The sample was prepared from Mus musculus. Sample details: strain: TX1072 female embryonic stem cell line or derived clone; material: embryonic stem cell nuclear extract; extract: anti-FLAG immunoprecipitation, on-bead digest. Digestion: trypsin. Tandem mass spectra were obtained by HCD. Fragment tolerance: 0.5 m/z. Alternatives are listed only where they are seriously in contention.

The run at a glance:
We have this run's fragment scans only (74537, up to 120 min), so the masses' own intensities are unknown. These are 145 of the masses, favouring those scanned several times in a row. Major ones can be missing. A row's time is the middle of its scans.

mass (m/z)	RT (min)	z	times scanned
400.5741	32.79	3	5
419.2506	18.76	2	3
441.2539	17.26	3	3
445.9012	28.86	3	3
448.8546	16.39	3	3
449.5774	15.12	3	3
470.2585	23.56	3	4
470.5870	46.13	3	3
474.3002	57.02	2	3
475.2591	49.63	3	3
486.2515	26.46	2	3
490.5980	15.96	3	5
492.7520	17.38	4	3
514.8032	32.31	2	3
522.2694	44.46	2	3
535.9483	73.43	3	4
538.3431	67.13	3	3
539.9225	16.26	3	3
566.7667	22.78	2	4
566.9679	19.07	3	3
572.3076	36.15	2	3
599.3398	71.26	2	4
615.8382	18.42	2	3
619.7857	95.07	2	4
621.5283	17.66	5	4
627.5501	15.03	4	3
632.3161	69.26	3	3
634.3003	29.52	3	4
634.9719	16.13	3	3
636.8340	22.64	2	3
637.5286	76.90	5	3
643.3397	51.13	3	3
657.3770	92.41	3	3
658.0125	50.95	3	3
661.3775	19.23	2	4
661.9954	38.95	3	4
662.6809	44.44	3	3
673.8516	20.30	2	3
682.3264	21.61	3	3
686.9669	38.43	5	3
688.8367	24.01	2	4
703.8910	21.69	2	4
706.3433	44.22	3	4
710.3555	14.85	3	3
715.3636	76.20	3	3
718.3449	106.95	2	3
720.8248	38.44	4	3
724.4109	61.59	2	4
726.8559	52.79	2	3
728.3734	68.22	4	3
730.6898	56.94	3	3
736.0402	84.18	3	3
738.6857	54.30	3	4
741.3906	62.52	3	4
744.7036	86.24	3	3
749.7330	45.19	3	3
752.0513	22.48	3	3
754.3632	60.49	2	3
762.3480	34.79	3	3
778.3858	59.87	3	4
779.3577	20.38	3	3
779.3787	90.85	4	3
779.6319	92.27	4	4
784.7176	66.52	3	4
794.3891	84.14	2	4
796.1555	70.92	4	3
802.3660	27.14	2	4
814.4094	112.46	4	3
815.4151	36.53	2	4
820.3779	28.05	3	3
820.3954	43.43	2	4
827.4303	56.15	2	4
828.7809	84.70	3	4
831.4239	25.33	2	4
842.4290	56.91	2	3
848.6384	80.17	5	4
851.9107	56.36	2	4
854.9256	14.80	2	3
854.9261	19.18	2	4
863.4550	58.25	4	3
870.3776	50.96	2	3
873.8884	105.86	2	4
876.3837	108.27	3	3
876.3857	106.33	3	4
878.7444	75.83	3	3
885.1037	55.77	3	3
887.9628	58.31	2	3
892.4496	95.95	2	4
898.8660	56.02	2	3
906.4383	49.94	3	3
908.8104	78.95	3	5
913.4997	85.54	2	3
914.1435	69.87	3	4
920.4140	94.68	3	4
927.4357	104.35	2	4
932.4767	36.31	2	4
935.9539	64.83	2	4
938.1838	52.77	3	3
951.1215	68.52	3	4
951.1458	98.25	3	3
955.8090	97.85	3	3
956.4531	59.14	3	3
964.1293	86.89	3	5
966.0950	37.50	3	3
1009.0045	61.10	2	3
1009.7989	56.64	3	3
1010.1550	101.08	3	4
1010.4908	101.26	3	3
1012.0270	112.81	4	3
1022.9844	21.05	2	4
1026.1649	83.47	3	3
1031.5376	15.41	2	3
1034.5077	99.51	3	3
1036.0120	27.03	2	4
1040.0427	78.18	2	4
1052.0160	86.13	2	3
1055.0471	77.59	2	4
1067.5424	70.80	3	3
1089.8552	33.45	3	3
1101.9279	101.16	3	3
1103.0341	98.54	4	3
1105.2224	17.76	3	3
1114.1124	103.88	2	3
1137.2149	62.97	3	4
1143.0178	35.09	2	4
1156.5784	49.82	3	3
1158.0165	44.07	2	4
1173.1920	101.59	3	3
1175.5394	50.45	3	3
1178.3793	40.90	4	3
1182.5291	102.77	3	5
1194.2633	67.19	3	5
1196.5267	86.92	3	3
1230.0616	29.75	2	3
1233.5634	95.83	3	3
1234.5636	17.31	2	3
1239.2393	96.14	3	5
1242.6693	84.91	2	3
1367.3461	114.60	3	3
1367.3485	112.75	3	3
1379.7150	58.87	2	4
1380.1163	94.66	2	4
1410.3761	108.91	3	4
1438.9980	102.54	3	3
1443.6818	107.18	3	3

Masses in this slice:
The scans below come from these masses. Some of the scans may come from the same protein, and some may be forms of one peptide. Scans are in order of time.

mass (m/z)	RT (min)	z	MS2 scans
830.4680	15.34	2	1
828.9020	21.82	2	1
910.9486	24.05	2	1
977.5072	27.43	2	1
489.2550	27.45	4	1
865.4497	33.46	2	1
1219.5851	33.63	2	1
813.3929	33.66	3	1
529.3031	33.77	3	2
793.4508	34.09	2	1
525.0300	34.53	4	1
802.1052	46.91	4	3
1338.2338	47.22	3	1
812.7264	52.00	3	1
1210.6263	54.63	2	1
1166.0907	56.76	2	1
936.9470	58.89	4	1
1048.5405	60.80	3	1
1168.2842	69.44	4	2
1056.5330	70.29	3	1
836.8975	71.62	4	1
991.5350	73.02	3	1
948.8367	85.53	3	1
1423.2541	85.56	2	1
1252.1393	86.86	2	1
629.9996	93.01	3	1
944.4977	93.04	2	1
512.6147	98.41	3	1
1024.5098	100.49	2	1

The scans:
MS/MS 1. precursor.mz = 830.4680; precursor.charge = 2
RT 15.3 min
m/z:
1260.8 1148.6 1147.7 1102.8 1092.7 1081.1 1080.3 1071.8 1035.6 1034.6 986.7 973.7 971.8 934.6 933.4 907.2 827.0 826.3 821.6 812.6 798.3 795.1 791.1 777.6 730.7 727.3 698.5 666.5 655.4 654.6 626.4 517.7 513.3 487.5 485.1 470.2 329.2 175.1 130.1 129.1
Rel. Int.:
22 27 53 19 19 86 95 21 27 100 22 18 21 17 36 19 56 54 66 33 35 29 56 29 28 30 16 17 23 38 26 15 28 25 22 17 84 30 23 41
Peptide call: AKEALITASETLKER
Confidence: 0.99
Could also be: none in contention
Ions assigned: 175.1: y1, 329.2: b3, 513.3: b5, 517.7: y9^2, 626.4: b6, 666.5: y12^2, 795.1: y14^2, 821.6: p-H2O^2, 933.4: y8, 934.6: y8+i, 1034.6: y9, 1035.6: y9+i, 1147.7: y10, 1148.6: y10+i, 1260.8: y11

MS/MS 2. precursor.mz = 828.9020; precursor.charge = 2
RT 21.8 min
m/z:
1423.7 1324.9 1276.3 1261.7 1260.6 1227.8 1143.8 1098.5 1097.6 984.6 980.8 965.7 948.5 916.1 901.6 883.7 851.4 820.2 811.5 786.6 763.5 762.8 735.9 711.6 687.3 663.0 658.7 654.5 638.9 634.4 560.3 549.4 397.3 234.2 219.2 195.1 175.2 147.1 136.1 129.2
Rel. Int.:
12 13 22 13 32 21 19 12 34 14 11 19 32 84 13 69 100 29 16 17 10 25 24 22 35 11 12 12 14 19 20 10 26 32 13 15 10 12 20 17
Peptide call: GGGQGEDRNLLYYSK
Confidence: 0.90
Could also be: none in contention
Ions assigned: 129.2: y1-H2O, 136.1: imm Y, 147.1: y1, 234.2: y2, 397.3: y3, 549.4: b11^2, 560.3: y4, 786.6: y6, 820.2: p-H2O^2, 984.6: b10, 1097.6: b11, 1098.5: b11+i, 1260.6: b12, 1261.7: b12+i, 1423.7: b13

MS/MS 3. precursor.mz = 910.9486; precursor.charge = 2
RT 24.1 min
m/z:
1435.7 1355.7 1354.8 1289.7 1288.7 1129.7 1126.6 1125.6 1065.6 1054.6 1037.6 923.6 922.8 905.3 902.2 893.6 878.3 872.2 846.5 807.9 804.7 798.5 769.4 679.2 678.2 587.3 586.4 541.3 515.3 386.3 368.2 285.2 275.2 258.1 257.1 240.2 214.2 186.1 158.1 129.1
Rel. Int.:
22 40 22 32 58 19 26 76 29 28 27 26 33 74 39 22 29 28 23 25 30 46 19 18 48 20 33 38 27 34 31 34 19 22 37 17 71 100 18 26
Peptide call: NVATFYAQQGSLHEQK
Confidence: 0.99
Could also be: none in contention
Ions assigned: 129.1: y1-H2O, 186.1: a2, 214.2: b2, 257.1: a3, 275.2: y2, 285.2: b3, 368.2: b4-H2O, 386.3: b4, 515.3: b5-H2O, 541.3: y4, 798.5: y7, 804.7: y14^2, 902.2: p-H2O^2, 1037.6: y9-NH3, 1054.6: y9, 1125.6: y10, 1126.6: y10+i, 1288.7: y11, 1289.7: y11+i, 1435.7: y12

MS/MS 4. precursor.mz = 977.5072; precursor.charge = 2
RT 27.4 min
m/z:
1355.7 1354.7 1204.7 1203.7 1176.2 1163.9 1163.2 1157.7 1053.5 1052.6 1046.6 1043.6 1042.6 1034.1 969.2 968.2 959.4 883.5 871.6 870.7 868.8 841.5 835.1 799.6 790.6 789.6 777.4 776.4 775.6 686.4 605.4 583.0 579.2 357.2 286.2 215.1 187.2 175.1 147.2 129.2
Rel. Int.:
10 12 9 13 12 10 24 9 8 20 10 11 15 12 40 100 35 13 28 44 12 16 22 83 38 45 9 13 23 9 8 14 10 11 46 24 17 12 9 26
Peptide call: TLAAPETLDHWNTQTKK
Confidence: 0.99
Could also be: none in contention
Ions assigned: 129.2: y1-H2O, 147.2: y1, 187.2: a2, 215.1: b2, 286.2: b3, 357.2: b4, 579.2: y9^2, 605.4: y5, 686.4: y11^2, 799.6: y13^2, 835.1: y14^2, 870.7: y15^2, 968.2: p-H2O^2, 1042.6: y8, 1043.6: y8+i, 1157.7: y9, 1354.7: y11-NH3, 1355.7: y11-NH3+i

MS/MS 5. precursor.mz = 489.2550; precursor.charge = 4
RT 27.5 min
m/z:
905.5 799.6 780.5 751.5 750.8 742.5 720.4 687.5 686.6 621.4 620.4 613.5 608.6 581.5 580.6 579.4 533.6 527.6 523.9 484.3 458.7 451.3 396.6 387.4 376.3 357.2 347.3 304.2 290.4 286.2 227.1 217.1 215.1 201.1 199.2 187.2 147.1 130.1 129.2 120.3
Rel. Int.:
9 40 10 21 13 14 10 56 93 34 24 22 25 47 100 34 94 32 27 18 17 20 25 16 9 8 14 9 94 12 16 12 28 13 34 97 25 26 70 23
Same neutral mass as scan 4, at another charge and at about the same time. The peaks in common include that scan's b2, b3, b4, y1, y9^2, y11^2 and y13^2.
Peptide call: TLAAPETLDHWNTQTKK
Confidence: 0.99
Could also be: none in contention
Ions assigned: 129.2: y1-H2O, 147.1: y1, 187.2: a2, 215.1: b2, 286.2: b3, 357.2: b4, 376.3: y3, 533.6: y13^3, 579.4: y9^2, 580.6: y15^3, 686.6: y11^2, 750.8: y12^2, 799.6: y13^2, 905.5: y7

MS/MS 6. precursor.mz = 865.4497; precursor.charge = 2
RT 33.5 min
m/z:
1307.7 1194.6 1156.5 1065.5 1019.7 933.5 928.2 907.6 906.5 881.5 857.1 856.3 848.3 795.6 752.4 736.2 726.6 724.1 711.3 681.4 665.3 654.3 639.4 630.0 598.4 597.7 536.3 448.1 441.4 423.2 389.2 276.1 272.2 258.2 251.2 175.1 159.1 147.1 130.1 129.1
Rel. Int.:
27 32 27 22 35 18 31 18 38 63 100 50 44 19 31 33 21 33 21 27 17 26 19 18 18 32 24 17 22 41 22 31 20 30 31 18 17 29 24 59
Peptide call: MKEANHLAAVEIFEK
Confidence: 0.99
Could also be: none in contention
Ions assigned: 129.1: y1-H2O, 147.1: y1, 258.2: y2-H2O, 276.1: y2, 389.2: b3, 423.2: y3, 448.1: b8^2, 536.3: y4, 654.3: b12^2, 665.3: y5, 711.3: b6, 736.2: y13^2, 856.3: p-H2O^2, 906.5: y8, 907.6: y8+i, 1019.7: y9, 1065.5: b10, 1156.5: y10, 1194.6: b11, 1307.7: b12

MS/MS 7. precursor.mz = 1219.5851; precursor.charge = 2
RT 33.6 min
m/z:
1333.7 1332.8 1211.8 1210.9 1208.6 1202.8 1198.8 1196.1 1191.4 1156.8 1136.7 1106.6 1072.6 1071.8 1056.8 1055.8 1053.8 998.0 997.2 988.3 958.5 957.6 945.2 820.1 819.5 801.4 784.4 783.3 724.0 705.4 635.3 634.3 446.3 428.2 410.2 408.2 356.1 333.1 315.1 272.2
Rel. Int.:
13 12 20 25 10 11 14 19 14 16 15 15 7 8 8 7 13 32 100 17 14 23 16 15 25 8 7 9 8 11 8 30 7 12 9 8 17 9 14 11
Peptide call: SSASLPGSNPPTSHSVLNAPESCAK
Confidence: 0.90
Could also be: none in contention
Ions assigned: 315.1: b4-H2O, 333.1: b4, 408.2: y4, 428.2: b5-H2O, 446.3: b5, 634.3: y6, 635.3: y6+i, 705.4: y7, 783.3: b9-H2O, 819.5: y8, 997.2: y20^2, 1053.8: y21^2, 1210.9: p-H2O^2

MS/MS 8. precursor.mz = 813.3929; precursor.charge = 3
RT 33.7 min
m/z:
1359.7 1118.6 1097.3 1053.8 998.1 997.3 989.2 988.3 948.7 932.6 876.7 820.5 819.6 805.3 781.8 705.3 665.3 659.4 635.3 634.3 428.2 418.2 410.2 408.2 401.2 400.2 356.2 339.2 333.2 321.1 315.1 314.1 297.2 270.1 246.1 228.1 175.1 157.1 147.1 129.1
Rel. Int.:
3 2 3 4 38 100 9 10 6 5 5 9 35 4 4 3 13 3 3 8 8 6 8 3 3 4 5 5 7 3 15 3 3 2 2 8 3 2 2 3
Same neutral mass as scan 7, in a different charge state and at about the same time. Shared peaks include scan 7's b4, y4, y6, y7, y20^2 and y21^2.
Peptide call: SSASLPGSNPPTSHSVLNAPESCAK
Confidence: 0.99
Could also be: none in contention
Ions assigned: 129.1: y1-H2O, 157.1: b2-H2O, 175.1: b2, 228.1: b3-H2O, 246.1: b3, 315.1: b4-H2O, 321.1: y3, 333.2: b4, 408.2: y4, 410.2: y8^2, 428.2: b5-H2O, 634.3: y6, 635.3: y6+i, 665.3: y20^3, 705.3: y7, 819.6: y16^2 or y8, 876.7: y17^2, 932.6: y9, 948.7: y19^2, 988.3: y20-H2O^2, 997.3: y20^2, 1053.8: y21^2, 1097.3: y22^2, 1118.6: y11

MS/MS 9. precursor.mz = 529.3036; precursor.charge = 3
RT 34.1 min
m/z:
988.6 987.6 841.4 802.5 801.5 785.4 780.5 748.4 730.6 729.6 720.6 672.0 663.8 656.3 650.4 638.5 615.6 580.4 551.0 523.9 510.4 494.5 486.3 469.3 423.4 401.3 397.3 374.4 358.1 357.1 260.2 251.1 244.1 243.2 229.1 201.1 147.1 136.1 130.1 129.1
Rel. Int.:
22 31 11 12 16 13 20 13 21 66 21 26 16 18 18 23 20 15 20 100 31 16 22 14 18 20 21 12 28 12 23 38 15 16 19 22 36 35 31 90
Peptide call: KDLEIGEYKIHLK
Confidence: 0.99
Could also be: none in contention
Ions assigned: 129.1: y1-H2O, 136.1: imm Y, 147.1: y1, 243.2: y2-NH3, 260.2: y2, 357.1: b3, 397.3: y3, 401.3: y6^2, 469.3: b4-NH3, 486.3: b4, 494.5: y8^2, 510.4: y4, 551.0: y9^2, 615.6: y10^2, 638.5: y5, 656.3: b6, 663.8: b11^2, 672.0: y11^2, 720.6: b12^2 or y12-H2O^2, 729.6: y12^2, 785.4: b7, 801.5: y6, 987.6: y8, 988.6: y8+i

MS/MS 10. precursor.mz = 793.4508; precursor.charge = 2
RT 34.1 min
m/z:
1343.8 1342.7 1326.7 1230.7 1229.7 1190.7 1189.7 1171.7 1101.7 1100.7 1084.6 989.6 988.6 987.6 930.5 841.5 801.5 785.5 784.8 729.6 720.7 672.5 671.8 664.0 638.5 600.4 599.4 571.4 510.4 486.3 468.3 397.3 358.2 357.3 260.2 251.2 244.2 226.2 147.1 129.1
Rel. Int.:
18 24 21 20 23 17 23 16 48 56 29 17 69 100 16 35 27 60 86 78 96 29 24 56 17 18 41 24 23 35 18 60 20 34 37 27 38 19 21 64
Same neutral mass as scan 9, in a different charge state and at about the same time. Recurring here: that scan's y2, y3, y4, y5, y6, y8, y11^2 and y12^2.
Peptide call: KDLEIGEYKIHLK
Confidence: 0.99
Could also be: none in contention
Ions assigned: 129.1: y1-H2O, 147.1: y1, 226.2: b2-H2O, 244.2: b2, 260.2: y2, 357.3: b3, 397.3: y3, 468.3: b4-H2O, 486.3: b4, 510.4: y4, 571.4: a5, 599.4: b5, 600.4: b5+i, 638.5: y5, 664.0: b11^2, 671.8: y11^2, 720.7: b12^2 or y12-H2O^2, 729.6: y12^2, 784.8: p-H2O^2, 801.5: y6, 930.5: y7, 987.6: y8, 988.6: y8+i, 1100.7: y9, 1101.7: y9+i, 1171.7: b10-H2O, 1189.7: b10, 1190.7: b10+i, 1229.7: y10, 1230.7: y10+i, 1326.7: b11, 1342.7: y11, 1343.8: y11+i

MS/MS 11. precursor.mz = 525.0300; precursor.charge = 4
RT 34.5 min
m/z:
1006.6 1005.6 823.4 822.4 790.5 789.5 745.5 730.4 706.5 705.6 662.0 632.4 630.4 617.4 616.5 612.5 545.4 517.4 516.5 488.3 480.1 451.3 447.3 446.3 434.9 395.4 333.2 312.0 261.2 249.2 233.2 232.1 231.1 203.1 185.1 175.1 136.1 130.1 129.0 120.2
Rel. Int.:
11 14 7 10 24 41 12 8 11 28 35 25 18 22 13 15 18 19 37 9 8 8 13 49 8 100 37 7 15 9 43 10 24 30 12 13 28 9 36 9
Peptide call: TEEFKQSGGKPYLSVITGR
Confidence: 0.99
Could also be: none in contention
Ions assigned: 120.2: imm F, 136.1: imm Y, 175.1: y1, 203.1: a2, 231.1: b2, 232.1: y2, 333.2: y3, 446.3: y4, 447.3: y4+i, 488.3: y14^3, 545.4: y5, 632.4: y6, 745.5: y7, 822.4: a7, 1005.6: y9, 1006.6: y9+i

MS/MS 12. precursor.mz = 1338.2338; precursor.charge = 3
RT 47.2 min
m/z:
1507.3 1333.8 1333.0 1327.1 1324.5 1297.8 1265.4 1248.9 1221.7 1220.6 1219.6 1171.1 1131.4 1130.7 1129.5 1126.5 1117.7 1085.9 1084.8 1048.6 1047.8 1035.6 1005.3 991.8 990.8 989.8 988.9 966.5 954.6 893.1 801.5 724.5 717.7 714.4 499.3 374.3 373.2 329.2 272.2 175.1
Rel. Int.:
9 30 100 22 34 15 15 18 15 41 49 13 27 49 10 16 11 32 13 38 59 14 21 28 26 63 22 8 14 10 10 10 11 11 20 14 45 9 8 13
Peptide call: QSGLLLEEEEDGKEDSGGSSSEEDEEEQEGGLGSENAR as its M+1 isotope
Confidence: 0.55
Could also be: none in contention
Ions assigned: 175.1: y1, 499.3: b5, 724.5: b7-NH3, 1005.3: y29^3, 1117.7: y11, 1507.3: y29^2

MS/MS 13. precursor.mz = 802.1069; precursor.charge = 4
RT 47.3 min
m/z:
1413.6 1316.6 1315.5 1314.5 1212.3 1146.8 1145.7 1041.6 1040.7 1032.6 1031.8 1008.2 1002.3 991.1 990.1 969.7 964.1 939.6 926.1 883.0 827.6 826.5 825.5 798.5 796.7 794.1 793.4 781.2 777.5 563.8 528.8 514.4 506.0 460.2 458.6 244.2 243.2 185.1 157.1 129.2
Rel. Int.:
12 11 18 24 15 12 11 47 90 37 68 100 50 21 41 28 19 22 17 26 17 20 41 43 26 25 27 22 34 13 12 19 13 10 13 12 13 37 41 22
Peptide call: LADNQNKDQVTTLDVHVCD(-h2o)CEGTVNNCM(ox)K
Confidence: 0.15
Could also be: LADNQNKDQVTTLDVHVCDCE(-h2o)GTVNNCM(ox)K (0.10); LADNQNKDQVTTLDVHVCDCEGT(-h2o)VNNCM(ox)K (0.10)
Too few site-determining ions to place the modification firmly.
Ions assigned (top candidate): 129.2: y1-H2O, 157.1: a2, 185.1: b2, 514.4: b9^2 or a5, 563.8: b10^2, 825.5: y7 or y15^2, 883.0: y16^2, 939.6: y17^2, 969.7: y26^3, 990.1: y18^2, 1008.2: y27^3, 1031.8: y28^3, 1040.7: y19^2, 1314.5: y12, 1315.5: y12+i, 1413.6: y13

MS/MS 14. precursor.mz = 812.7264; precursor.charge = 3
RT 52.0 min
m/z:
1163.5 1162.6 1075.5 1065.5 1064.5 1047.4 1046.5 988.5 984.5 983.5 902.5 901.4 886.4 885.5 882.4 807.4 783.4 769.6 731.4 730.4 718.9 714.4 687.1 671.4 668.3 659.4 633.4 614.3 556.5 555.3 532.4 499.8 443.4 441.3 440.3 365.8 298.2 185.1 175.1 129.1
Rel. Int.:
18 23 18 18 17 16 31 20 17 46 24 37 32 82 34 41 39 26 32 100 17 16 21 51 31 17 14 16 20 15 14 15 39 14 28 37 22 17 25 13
Peptide call: LALEGGYSEGSPLSSSGNPTNGSVR
Confidence: 0.90
Could also be: none in contention
Ions assigned: 175.1: y1, 185.1: b2, 298.2: b3, 365.8: y7^2, 532.4: y5, 633.4: y6, 687.1: y14^2, 730.4: y7, 731.4: y7+i, 901.4: y9, 988.5: y10, 1046.5: b11-H2O, 1047.4: b11-H2O+i, 1064.5: b11, 1075.5: y11, 1162.6: y12, 1163.5: y12+i

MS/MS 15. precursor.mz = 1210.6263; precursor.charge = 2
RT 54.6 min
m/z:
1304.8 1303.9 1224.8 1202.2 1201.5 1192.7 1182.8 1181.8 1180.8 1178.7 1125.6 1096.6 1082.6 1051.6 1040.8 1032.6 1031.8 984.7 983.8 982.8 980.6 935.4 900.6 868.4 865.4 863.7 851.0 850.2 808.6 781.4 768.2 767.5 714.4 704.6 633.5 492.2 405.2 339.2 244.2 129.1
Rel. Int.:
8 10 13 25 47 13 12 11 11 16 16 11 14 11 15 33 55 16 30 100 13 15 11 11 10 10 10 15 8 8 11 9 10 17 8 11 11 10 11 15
Peptide call: WRVVTLQGQIIEQSGTMSGGGSK as its M+1 isotope
Confidence: 0.90
Could also be: none in contention
Ions assigned: 129.1: y1-H2O, 405.2: y5, 492.2: y6, 781.4: y9, 868.4: y10, 980.6: y20-H2O^2, 1040.8: a9, 1051.6: b9-NH3, 1125.6: y12, 1181.8: b10, 1201.5: p-H2O^2

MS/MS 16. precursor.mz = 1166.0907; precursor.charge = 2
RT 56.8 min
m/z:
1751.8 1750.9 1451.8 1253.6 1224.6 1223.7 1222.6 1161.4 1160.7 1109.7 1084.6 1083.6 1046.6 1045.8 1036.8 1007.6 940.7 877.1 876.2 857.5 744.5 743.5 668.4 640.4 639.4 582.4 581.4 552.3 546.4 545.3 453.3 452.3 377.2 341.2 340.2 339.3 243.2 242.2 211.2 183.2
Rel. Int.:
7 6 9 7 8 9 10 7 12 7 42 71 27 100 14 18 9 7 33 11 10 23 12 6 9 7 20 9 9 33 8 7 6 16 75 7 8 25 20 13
Peptide call: IQPLEPDSPTGLPENPTPATEK
Confidence: 0.99
Could also be: none in contention
Ions assigned: 242.2: b2, 339.3: b3, 377.2: y3, 452.3: b4, 545.3: y5, 546.4: y5+i, 581.4: b5, 582.4: b5+i, 743.5: y7, 744.5: y7+i, 857.5: y8, 876.2: y17^2, 940.7: y18^2, 1036.8: y20-H2O^2, 1045.8: y20^2, 1083.6: y10, 1084.6: y10+i, 1109.7: y21^2, 1253.6: y12, 1451.8: y14, 1750.9: y17, 1751.8: y17+i

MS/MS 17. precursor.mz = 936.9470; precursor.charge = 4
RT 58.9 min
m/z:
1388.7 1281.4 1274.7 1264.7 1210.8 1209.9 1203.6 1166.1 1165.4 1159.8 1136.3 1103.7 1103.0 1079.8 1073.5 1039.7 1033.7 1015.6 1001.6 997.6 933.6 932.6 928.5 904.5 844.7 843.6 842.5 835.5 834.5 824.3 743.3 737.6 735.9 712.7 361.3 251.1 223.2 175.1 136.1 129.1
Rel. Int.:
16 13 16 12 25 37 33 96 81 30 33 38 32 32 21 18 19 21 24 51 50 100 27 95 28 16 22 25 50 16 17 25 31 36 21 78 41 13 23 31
Peptide call: HLFETDVQNNKFIEYGEYKNNYYGTSIDSVR as its M+1 isotope
Confidence: 0.90
Could also be: none in contention
Ions assigned: 136.1: imm Y, 175.1: y1, 223.2: a2, 251.1: b2, 361.3: y3, 737.6: b12^2, 743.3: b6, 824.3: b20^3 or b7-H2O, 834.5: y8, 835.5: y8+i, 842.5: b7, 932.6: p-H2O^4, 997.6: y9, 1001.6: y25^3, 1039.7: y26^3, 1073.5: y27^3, 1079.8: y18^2, 1136.3: y19^2, 1165.4: y29^3, 1209.9: y20^2, 1264.7: y21-H2O^2, 1274.7: y11, 1388.7: y12

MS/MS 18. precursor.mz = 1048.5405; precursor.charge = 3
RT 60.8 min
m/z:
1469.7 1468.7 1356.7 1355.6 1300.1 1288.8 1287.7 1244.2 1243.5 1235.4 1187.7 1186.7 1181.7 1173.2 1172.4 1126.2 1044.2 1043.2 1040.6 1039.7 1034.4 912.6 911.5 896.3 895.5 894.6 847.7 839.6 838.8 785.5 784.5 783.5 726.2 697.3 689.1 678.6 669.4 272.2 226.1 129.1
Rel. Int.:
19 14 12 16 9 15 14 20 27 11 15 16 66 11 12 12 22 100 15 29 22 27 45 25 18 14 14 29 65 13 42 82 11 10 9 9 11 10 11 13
Peptide call: SNNETLPDRQAELPGAYTFKQPLSLTPR
Confidence: 0.90
Could also be: none in contention
Ions assigned: 272.2: y2, 669.4: y6-NH3, 678.6: b12^2, 783.5: y7, 784.5: y7+i, 838.8: y15^2, 847.7: b16^2, 895.5: y16^2, 911.5: y8, 912.6: y8+i, 1039.7: y9, 1040.6: y9+i, 1186.7: y10, 1243.5: y22^2, 1287.7: y11, 1300.1: y23^2, 1355.6: b12, 1356.7: b12+i, 1468.7: b13

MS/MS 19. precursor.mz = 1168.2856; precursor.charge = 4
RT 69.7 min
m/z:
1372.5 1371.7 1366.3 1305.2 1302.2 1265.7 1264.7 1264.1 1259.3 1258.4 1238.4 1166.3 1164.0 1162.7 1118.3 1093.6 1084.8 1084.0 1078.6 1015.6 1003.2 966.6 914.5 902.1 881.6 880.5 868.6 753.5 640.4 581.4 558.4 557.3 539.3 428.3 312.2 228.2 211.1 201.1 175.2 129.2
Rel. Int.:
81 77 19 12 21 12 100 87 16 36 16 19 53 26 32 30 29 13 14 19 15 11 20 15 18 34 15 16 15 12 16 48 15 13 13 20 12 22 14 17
Peptide call: TVVKEPLLPPDDDTRDNVYYYDEEGGGEEDQDFDLSQLHR as its M+1 isotope
Confidence: 0.90
Could also be: none in contention
Ions assigned: 175.2: y1, 201.1: b2, 312.2: y2, 428.3: b4, 539.3: b5-H2O, 557.3: b5, 558.4: b5+i, 640.4: y5, 753.5: y6, 868.6: y7, 880.5: b8, 881.6: b8+i, 902.1: y16^2, 966.6: y17^2, 1003.2: b18^2, 1015.6: y8, 1084.8: b19^2, 1166.3: b20^2, 1264.1: y32^3, 1305.2: b22^2, 1371.7: y35^3

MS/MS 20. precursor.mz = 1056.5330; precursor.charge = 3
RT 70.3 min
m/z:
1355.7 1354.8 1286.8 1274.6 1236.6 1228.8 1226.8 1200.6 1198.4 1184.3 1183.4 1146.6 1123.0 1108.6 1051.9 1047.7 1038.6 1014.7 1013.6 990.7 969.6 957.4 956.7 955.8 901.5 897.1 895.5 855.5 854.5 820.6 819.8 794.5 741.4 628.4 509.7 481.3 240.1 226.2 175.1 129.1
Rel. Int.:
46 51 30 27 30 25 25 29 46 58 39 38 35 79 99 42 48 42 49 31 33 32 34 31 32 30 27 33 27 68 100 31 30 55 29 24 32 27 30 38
Peptide call: NRVKPHFRSSSGSEHSTEGSVSLGDGPLSR
Confidence: 0.35
Could also be: none in contention
Ions assigned: 175.1: y1, 481.3: b4-NH3, 901.5: y9, 969.6: b28^3, 1286.8: y25^2

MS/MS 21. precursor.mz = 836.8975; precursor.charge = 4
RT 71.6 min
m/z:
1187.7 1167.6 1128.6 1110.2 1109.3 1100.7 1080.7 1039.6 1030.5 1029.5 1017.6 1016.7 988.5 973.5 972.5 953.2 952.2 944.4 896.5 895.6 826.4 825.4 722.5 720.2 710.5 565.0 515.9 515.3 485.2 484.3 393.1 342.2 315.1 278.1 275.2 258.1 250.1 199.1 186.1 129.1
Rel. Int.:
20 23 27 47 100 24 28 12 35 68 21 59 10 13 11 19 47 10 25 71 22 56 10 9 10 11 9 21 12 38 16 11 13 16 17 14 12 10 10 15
Peptide call: RVEVPEDFGVGQEITSYTAREPDTFMDQK
Confidence: 0.99
Could also be: none in contention
Ions assigned: 129.1: a1 or y1-H2O, 258.1: y2-NH3, 275.2: y2, 484.3: b4, 485.2: b4+i, 515.3: b9^2, 565.0: b10^2, 710.5: b6, 825.4: b7, 826.4: b7+i, 895.6: y15^2, 952.2: y16^2, 972.5: b8, 1016.7: y17^2, 1029.5: b9, 1030.5: b9+i, 1080.7: y18^2, 1109.3: y19^2, 1128.6: b10, 1167.6: b11-H2O

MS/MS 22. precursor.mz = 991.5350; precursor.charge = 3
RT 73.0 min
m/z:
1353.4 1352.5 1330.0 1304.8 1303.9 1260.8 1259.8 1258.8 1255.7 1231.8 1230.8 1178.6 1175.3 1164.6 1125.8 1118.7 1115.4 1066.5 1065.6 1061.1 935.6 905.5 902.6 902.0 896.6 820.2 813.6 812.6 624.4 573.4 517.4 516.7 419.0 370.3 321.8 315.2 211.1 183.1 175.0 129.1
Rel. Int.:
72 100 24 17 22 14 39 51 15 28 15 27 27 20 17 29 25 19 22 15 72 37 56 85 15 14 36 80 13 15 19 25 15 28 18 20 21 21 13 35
Peptide call: KVSPVIIDNTNLQAWEMKPYVALSQK
Confidence: 0.90
Could also be: none in contention
Ions assigned: 129.1: y1-H2O, 211.1: b2-NH3, 315.2: b3, 517.4: y9^2, 624.4: b6, 905.5: y8, 1061.1: y18^2, 1118.7: y19^2, 1164.6: y10 or b20^2, 1175.3: y20^2, 1231.8: y21^2, 1330.0: y23^2

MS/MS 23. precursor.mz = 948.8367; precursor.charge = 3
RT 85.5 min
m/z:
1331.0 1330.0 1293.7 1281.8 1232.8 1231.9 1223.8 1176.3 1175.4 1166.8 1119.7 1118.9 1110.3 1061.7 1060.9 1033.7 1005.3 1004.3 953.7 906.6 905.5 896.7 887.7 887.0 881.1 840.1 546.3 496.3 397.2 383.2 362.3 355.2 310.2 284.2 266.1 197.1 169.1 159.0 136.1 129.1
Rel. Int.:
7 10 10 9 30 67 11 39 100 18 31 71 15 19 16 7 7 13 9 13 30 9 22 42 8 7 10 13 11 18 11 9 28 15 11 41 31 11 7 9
Compared with scan 22, the neutral mass is about 128.09 Da lighter. Recurring here: scan 22's y8, y18^2, y19^2, y20^2, y21^2 and y23^2. Moved by the same mass: scan 22's b6 to 496.3 (b5 here).
Peptide call: VSPVIIDNTNLQAWEMKPYVALSQK
Confidence: 0.99
Could also be: none in contention
Ions assigned: 129.1: y1-H2O, 136.1: imm Y, 159.0: imm W, 169.1: b2-H2O, 266.1: b3-H2O, 284.2: b3, 355.2: a4, 362.3: y3, 383.2: b4, 496.3: b5, 546.3: y5, 840.1: y14^2, 887.0: y23^3, 887.7: y15-H2O^2 or y8-H2O, 896.7: y15^2, 905.5: y8, 953.7: y16^2, 1004.3: y17^2, 1033.7: y9, 1060.9: y18^2, 1118.9: y19^2, 1175.4: y20^2, 1231.9: y21^2, 1293.7: y11, 1330.0: y23^2

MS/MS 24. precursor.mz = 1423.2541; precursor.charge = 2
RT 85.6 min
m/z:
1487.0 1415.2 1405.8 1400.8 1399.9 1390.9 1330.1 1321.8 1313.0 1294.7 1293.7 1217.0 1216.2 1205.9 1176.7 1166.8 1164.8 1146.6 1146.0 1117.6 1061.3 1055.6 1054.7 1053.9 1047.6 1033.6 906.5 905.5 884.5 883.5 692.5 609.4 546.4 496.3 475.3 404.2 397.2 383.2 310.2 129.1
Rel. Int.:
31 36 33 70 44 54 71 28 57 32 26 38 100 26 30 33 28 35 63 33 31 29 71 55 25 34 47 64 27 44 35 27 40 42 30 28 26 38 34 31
Peptide call: VSPVIIDNTNLQAWEMKPYVALSQK as its M+1 isotope
Confidence: 0.98
Could also be: none in contention
Ions assigned: 129.1: y1-H2O, 383.2: b4, 475.3: y4, 496.3: b5, 546.4: y5, 609.4: b6, 905.5: y8, 906.5: y8+i, 1033.6: y9, 1061.3: y18^2, 1164.8: y10, 1166.8: b11, 1176.7: b21-H2O^2, 1293.7: y11, 1294.7: b12

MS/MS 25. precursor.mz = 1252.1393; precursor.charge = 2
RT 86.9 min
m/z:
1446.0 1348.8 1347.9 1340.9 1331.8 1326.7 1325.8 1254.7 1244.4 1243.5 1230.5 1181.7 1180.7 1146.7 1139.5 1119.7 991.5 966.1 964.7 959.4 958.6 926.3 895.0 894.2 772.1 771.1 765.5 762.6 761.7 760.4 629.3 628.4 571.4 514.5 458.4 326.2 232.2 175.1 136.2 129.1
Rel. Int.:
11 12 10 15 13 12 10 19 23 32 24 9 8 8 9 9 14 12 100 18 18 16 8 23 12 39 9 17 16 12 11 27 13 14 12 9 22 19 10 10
Peptide call: IWRDTANWLEINPETGAIFTR
Confidence: 0.90
Could also be: none in contention
Ions assigned: 175.1: y1, 571.4: b4, 765.5: y7, 991.5: y9, 1139.5: b9-NH3, 1243.5: p-H2O^2

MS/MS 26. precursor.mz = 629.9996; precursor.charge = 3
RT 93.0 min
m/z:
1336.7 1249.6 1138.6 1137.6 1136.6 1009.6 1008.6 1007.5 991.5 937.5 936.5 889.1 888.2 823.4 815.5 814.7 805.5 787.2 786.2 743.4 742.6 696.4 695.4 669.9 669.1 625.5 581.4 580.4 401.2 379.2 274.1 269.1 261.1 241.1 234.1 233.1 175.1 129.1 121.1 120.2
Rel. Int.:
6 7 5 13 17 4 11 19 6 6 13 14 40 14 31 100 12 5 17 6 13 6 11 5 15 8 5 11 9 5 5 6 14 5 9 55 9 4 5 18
Peptide call: LFGSFSLEALKDLYER
Confidence: 0.99
Could also be: none in contention
Ions assigned: 120.2: imm F, 175.1: y1, 233.1: a2, 261.1: b2, 580.4: y4, 581.4: y4+i, 625.5: y10^2, 669.1: y11^2, 695.4: y5, 696.4: y5+i, 742.6: y12^2, 786.2: y13^2, 805.5: y14-H2O^2 or y6-H2O, 814.7: y14^2, 823.4: y6, 888.2: y15^2, 936.5: y7, 937.5: y7+i, 1007.5: y8, 1008.6: y8+i, 1136.6: y9, 1137.6: y9+i, 1249.6: y10, 1336.7: y11

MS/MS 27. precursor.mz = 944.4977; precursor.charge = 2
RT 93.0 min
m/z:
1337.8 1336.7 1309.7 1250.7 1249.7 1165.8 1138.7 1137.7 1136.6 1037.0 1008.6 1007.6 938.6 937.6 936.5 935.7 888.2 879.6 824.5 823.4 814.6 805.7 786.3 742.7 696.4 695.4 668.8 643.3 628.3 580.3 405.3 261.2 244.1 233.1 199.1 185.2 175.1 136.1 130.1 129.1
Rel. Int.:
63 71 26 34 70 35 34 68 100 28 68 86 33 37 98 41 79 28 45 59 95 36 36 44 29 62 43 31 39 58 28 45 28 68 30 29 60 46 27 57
Same neutral mass as scan 26, at another charge and at about the same time. Recurring here: scan 26's y8, y9, y10, y11, y11^2, y12^2, y14^2 and y15^2.
Peptide call: LFGSFSLEALKDLYER
Confidence: 0.99
Could also be: none in contention
Ions assigned: 136.1: imm Y, 175.1: y1, 233.1: a2, 244.1: b2-NH3, 261.2: b2, 405.3: b4, 580.3: y4, 668.8: y11^2, 695.4: y5, 696.4: y5+i, 742.7: y12^2, 814.6: y14^2, 823.4: y6, 888.2: y15^2, 935.7: p-H2O^2, 936.5: y7, 937.6: y7+i, 1007.6: y8, 1008.6: y8+i, 1136.6: y9, 1137.7: y9+i, 1249.7: y10, 1250.7: y10+i, 1336.7: y11, 1337.8: y11+i

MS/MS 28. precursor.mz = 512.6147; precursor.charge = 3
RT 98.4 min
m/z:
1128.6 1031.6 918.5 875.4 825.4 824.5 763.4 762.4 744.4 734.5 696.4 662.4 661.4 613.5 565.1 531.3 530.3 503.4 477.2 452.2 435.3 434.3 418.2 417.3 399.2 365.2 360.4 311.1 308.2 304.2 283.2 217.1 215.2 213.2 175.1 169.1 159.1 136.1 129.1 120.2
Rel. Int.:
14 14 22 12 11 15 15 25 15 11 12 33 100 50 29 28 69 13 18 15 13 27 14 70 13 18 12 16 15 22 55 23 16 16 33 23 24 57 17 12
Peptide call: YFPPLGSIMILER
Confidence: 0.99
Could also be: none in contention
Ions assigned: 120.2: imm F, 136.1: imm Y, 175.1: y1, 283.2: a2, 304.2: y2, 311.1: b2, 399.2: y3-H2O, 417.3: y3, 418.2: y3+i, 530.3: y4, 531.3: y4+i, 565.1: y10^2, 613.5: y11^2, 661.4: y5, 662.4: y5+i, 744.4: b7-H2O, 762.4: b7, 763.4: b7+i, 875.4: b8, 918.5: y8, 1031.6: y9, 1128.6: y10

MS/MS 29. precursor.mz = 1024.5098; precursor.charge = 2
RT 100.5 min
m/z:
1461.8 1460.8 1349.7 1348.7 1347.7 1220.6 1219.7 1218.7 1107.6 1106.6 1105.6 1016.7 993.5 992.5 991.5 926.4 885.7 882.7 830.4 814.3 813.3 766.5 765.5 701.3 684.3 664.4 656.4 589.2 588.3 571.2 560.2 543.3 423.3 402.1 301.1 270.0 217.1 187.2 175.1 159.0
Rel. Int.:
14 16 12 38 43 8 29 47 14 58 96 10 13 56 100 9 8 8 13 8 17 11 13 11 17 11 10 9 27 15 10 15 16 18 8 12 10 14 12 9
Against scan 25, the neutral mass is about 455.26 Da lighter. Recurring here: scan 25's y1, y7 and y9.
Peptide call: DTANWLEINPETGAIFTR
Confidence: 0.99
Could also be: none in contention
Ions assigned: 159.0: imm W, 175.1: y1, 217.1: b2, 270.0: b3-H2O, 402.1: b4, 423.3: y3, 560.2: a5, 571.2: b5-NH3, 588.3: b5, 589.2: b5+i, 664.4: y6, 684.3: b6-NH3, 701.3: b6, 765.5: y7, 813.3: b7-NH3, 814.3: b7-NH3+i, 830.4: b7, 926.4: b8-NH3, 991.5: y9, 992.5: y9+i, 1105.6: y10, 1106.6: y10+i, 1218.7: y11, 1219.7: y11+i, 1347.7: y12, 1348.7: y12+i, 1460.8: y13, 1461.8: y13+i

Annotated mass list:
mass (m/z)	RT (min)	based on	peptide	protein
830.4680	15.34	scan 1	AKEALITASETLKER	Smc4
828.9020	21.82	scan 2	GGGQGEDRNLLYYSK	Zbtb21
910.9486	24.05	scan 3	NVATFYAQQGSLHEQK	N4bp2
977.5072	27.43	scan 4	TLAAPETLDHWNTQTKK	N4bp2
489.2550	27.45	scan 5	TLAAPETLDHWNTQTKK	N4bp2
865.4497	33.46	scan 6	MKEANHLAAVEIFEK	N4bp2
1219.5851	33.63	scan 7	SSASLPGSNPPTSHSVLNAPESCAK	N4bp2
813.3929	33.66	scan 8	SSASLPGSNPPTSHSVLNAPESCAK	N4bp2
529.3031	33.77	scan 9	KDLEIGEYKIHLK	Cdh1
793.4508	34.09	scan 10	KDLEIGEYKIHLK	Cdh1
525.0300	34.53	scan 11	TEEFKQSGGKPYLSVITGR	N4bp2
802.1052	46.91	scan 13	LADNQNKDQVTTLDVHVCD(-h2o)CEGTVNNCM(ox)K (only a guess)	Cdh1, if the peptide is right
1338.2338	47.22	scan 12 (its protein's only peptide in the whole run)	QSGLLLEEEEDGKEDSGGSSSEEDEEEQEGGLGSENAR as its M+1 isotope (uncertain)	Cfdp1, if the peptide is right (rests on one peptide)
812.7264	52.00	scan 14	LALEGGYSEGSPLSSSGNPTNGSVR	N4bp2
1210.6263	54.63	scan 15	WRVVTLQGQIIEQSGTMSGGGSK as its M+1 isotope	Smc4
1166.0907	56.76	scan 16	IQPLEPDSPTGLPENPTPATEK	Zbtb21
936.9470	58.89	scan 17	HLFETDVQNNKFIEYGEYKNNYYGTSIDSVR as its M+1 isotope	-
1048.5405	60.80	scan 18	SNNETLPDRQAELPGAYTFKQPLSLTPR	N4bp2
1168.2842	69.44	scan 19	TVVKEPLLPPDDDTRDNVYYYDEEGGGEEDQDFDLSQLHR as its M+1 isotope	Cdh1
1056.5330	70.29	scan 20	NRVKPHFRSSSGSEHSTEGSVSLGDGPLSR (only a guess)	-
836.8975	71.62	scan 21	RVEVPEDFGVGQEITSYTAREPDTFMDQK	Cdh1
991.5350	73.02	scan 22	KVSPVIIDNTNLQAWEMKPYVALSQK	N4bp2
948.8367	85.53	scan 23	VSPVIIDNTNLQAWEMKPYVALSQK	N4bp2
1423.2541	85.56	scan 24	VSPVIIDNTNLQAWEMKPYVALSQK as its M+1 isotope	N4bp2
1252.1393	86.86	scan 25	IWRDTANWLEINPETGAIFTR	Cdh1
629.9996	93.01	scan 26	LFGSFSLEALKDLYER	N4bp2
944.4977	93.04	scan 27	LFGSFSLEALKDLYER	N4bp2
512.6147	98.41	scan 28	YFPPLGSIMILER	Nol9
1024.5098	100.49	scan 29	DTANWLEINPETGAIFTR	Cdh1

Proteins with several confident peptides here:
- Scans 1 and 15: 2 peptides of Structural maintenance of chromosomes protein 4 (Smc4, Q8CG47). These scans cover residues 521-535 and 733-755 of its 1286 residues.
- Scans 2 and 16: 2 peptides of Zinc finger and BTB domain containing 21 (Zbtb21, E9Q444). These scans cover residues 326-340 and 1024-1045 of its 1094 residues.
- Scans 3, 4, 5, 6, 7, 8, 11, 14, 18, 22, 23, 24, 26 and 27: 10 peptides of NEDD4-binding protein 2-like 2 (N4bp2, F8VQG7). These scans cover residues 126-175, 430-455, 1008-1023, 1140-1167, 1383-1399, 1558-1588 and 1621-1639 of its 1678 residues.
- Scans 9, 10, 19, 21, 25 and 29: 5 peptides of Cadherin-1 (Cdh1, P09803). These scans cover residues 494-522, 527-547, 658-670 and 737-776 of its 884 residues. Scan 13 may belong here too.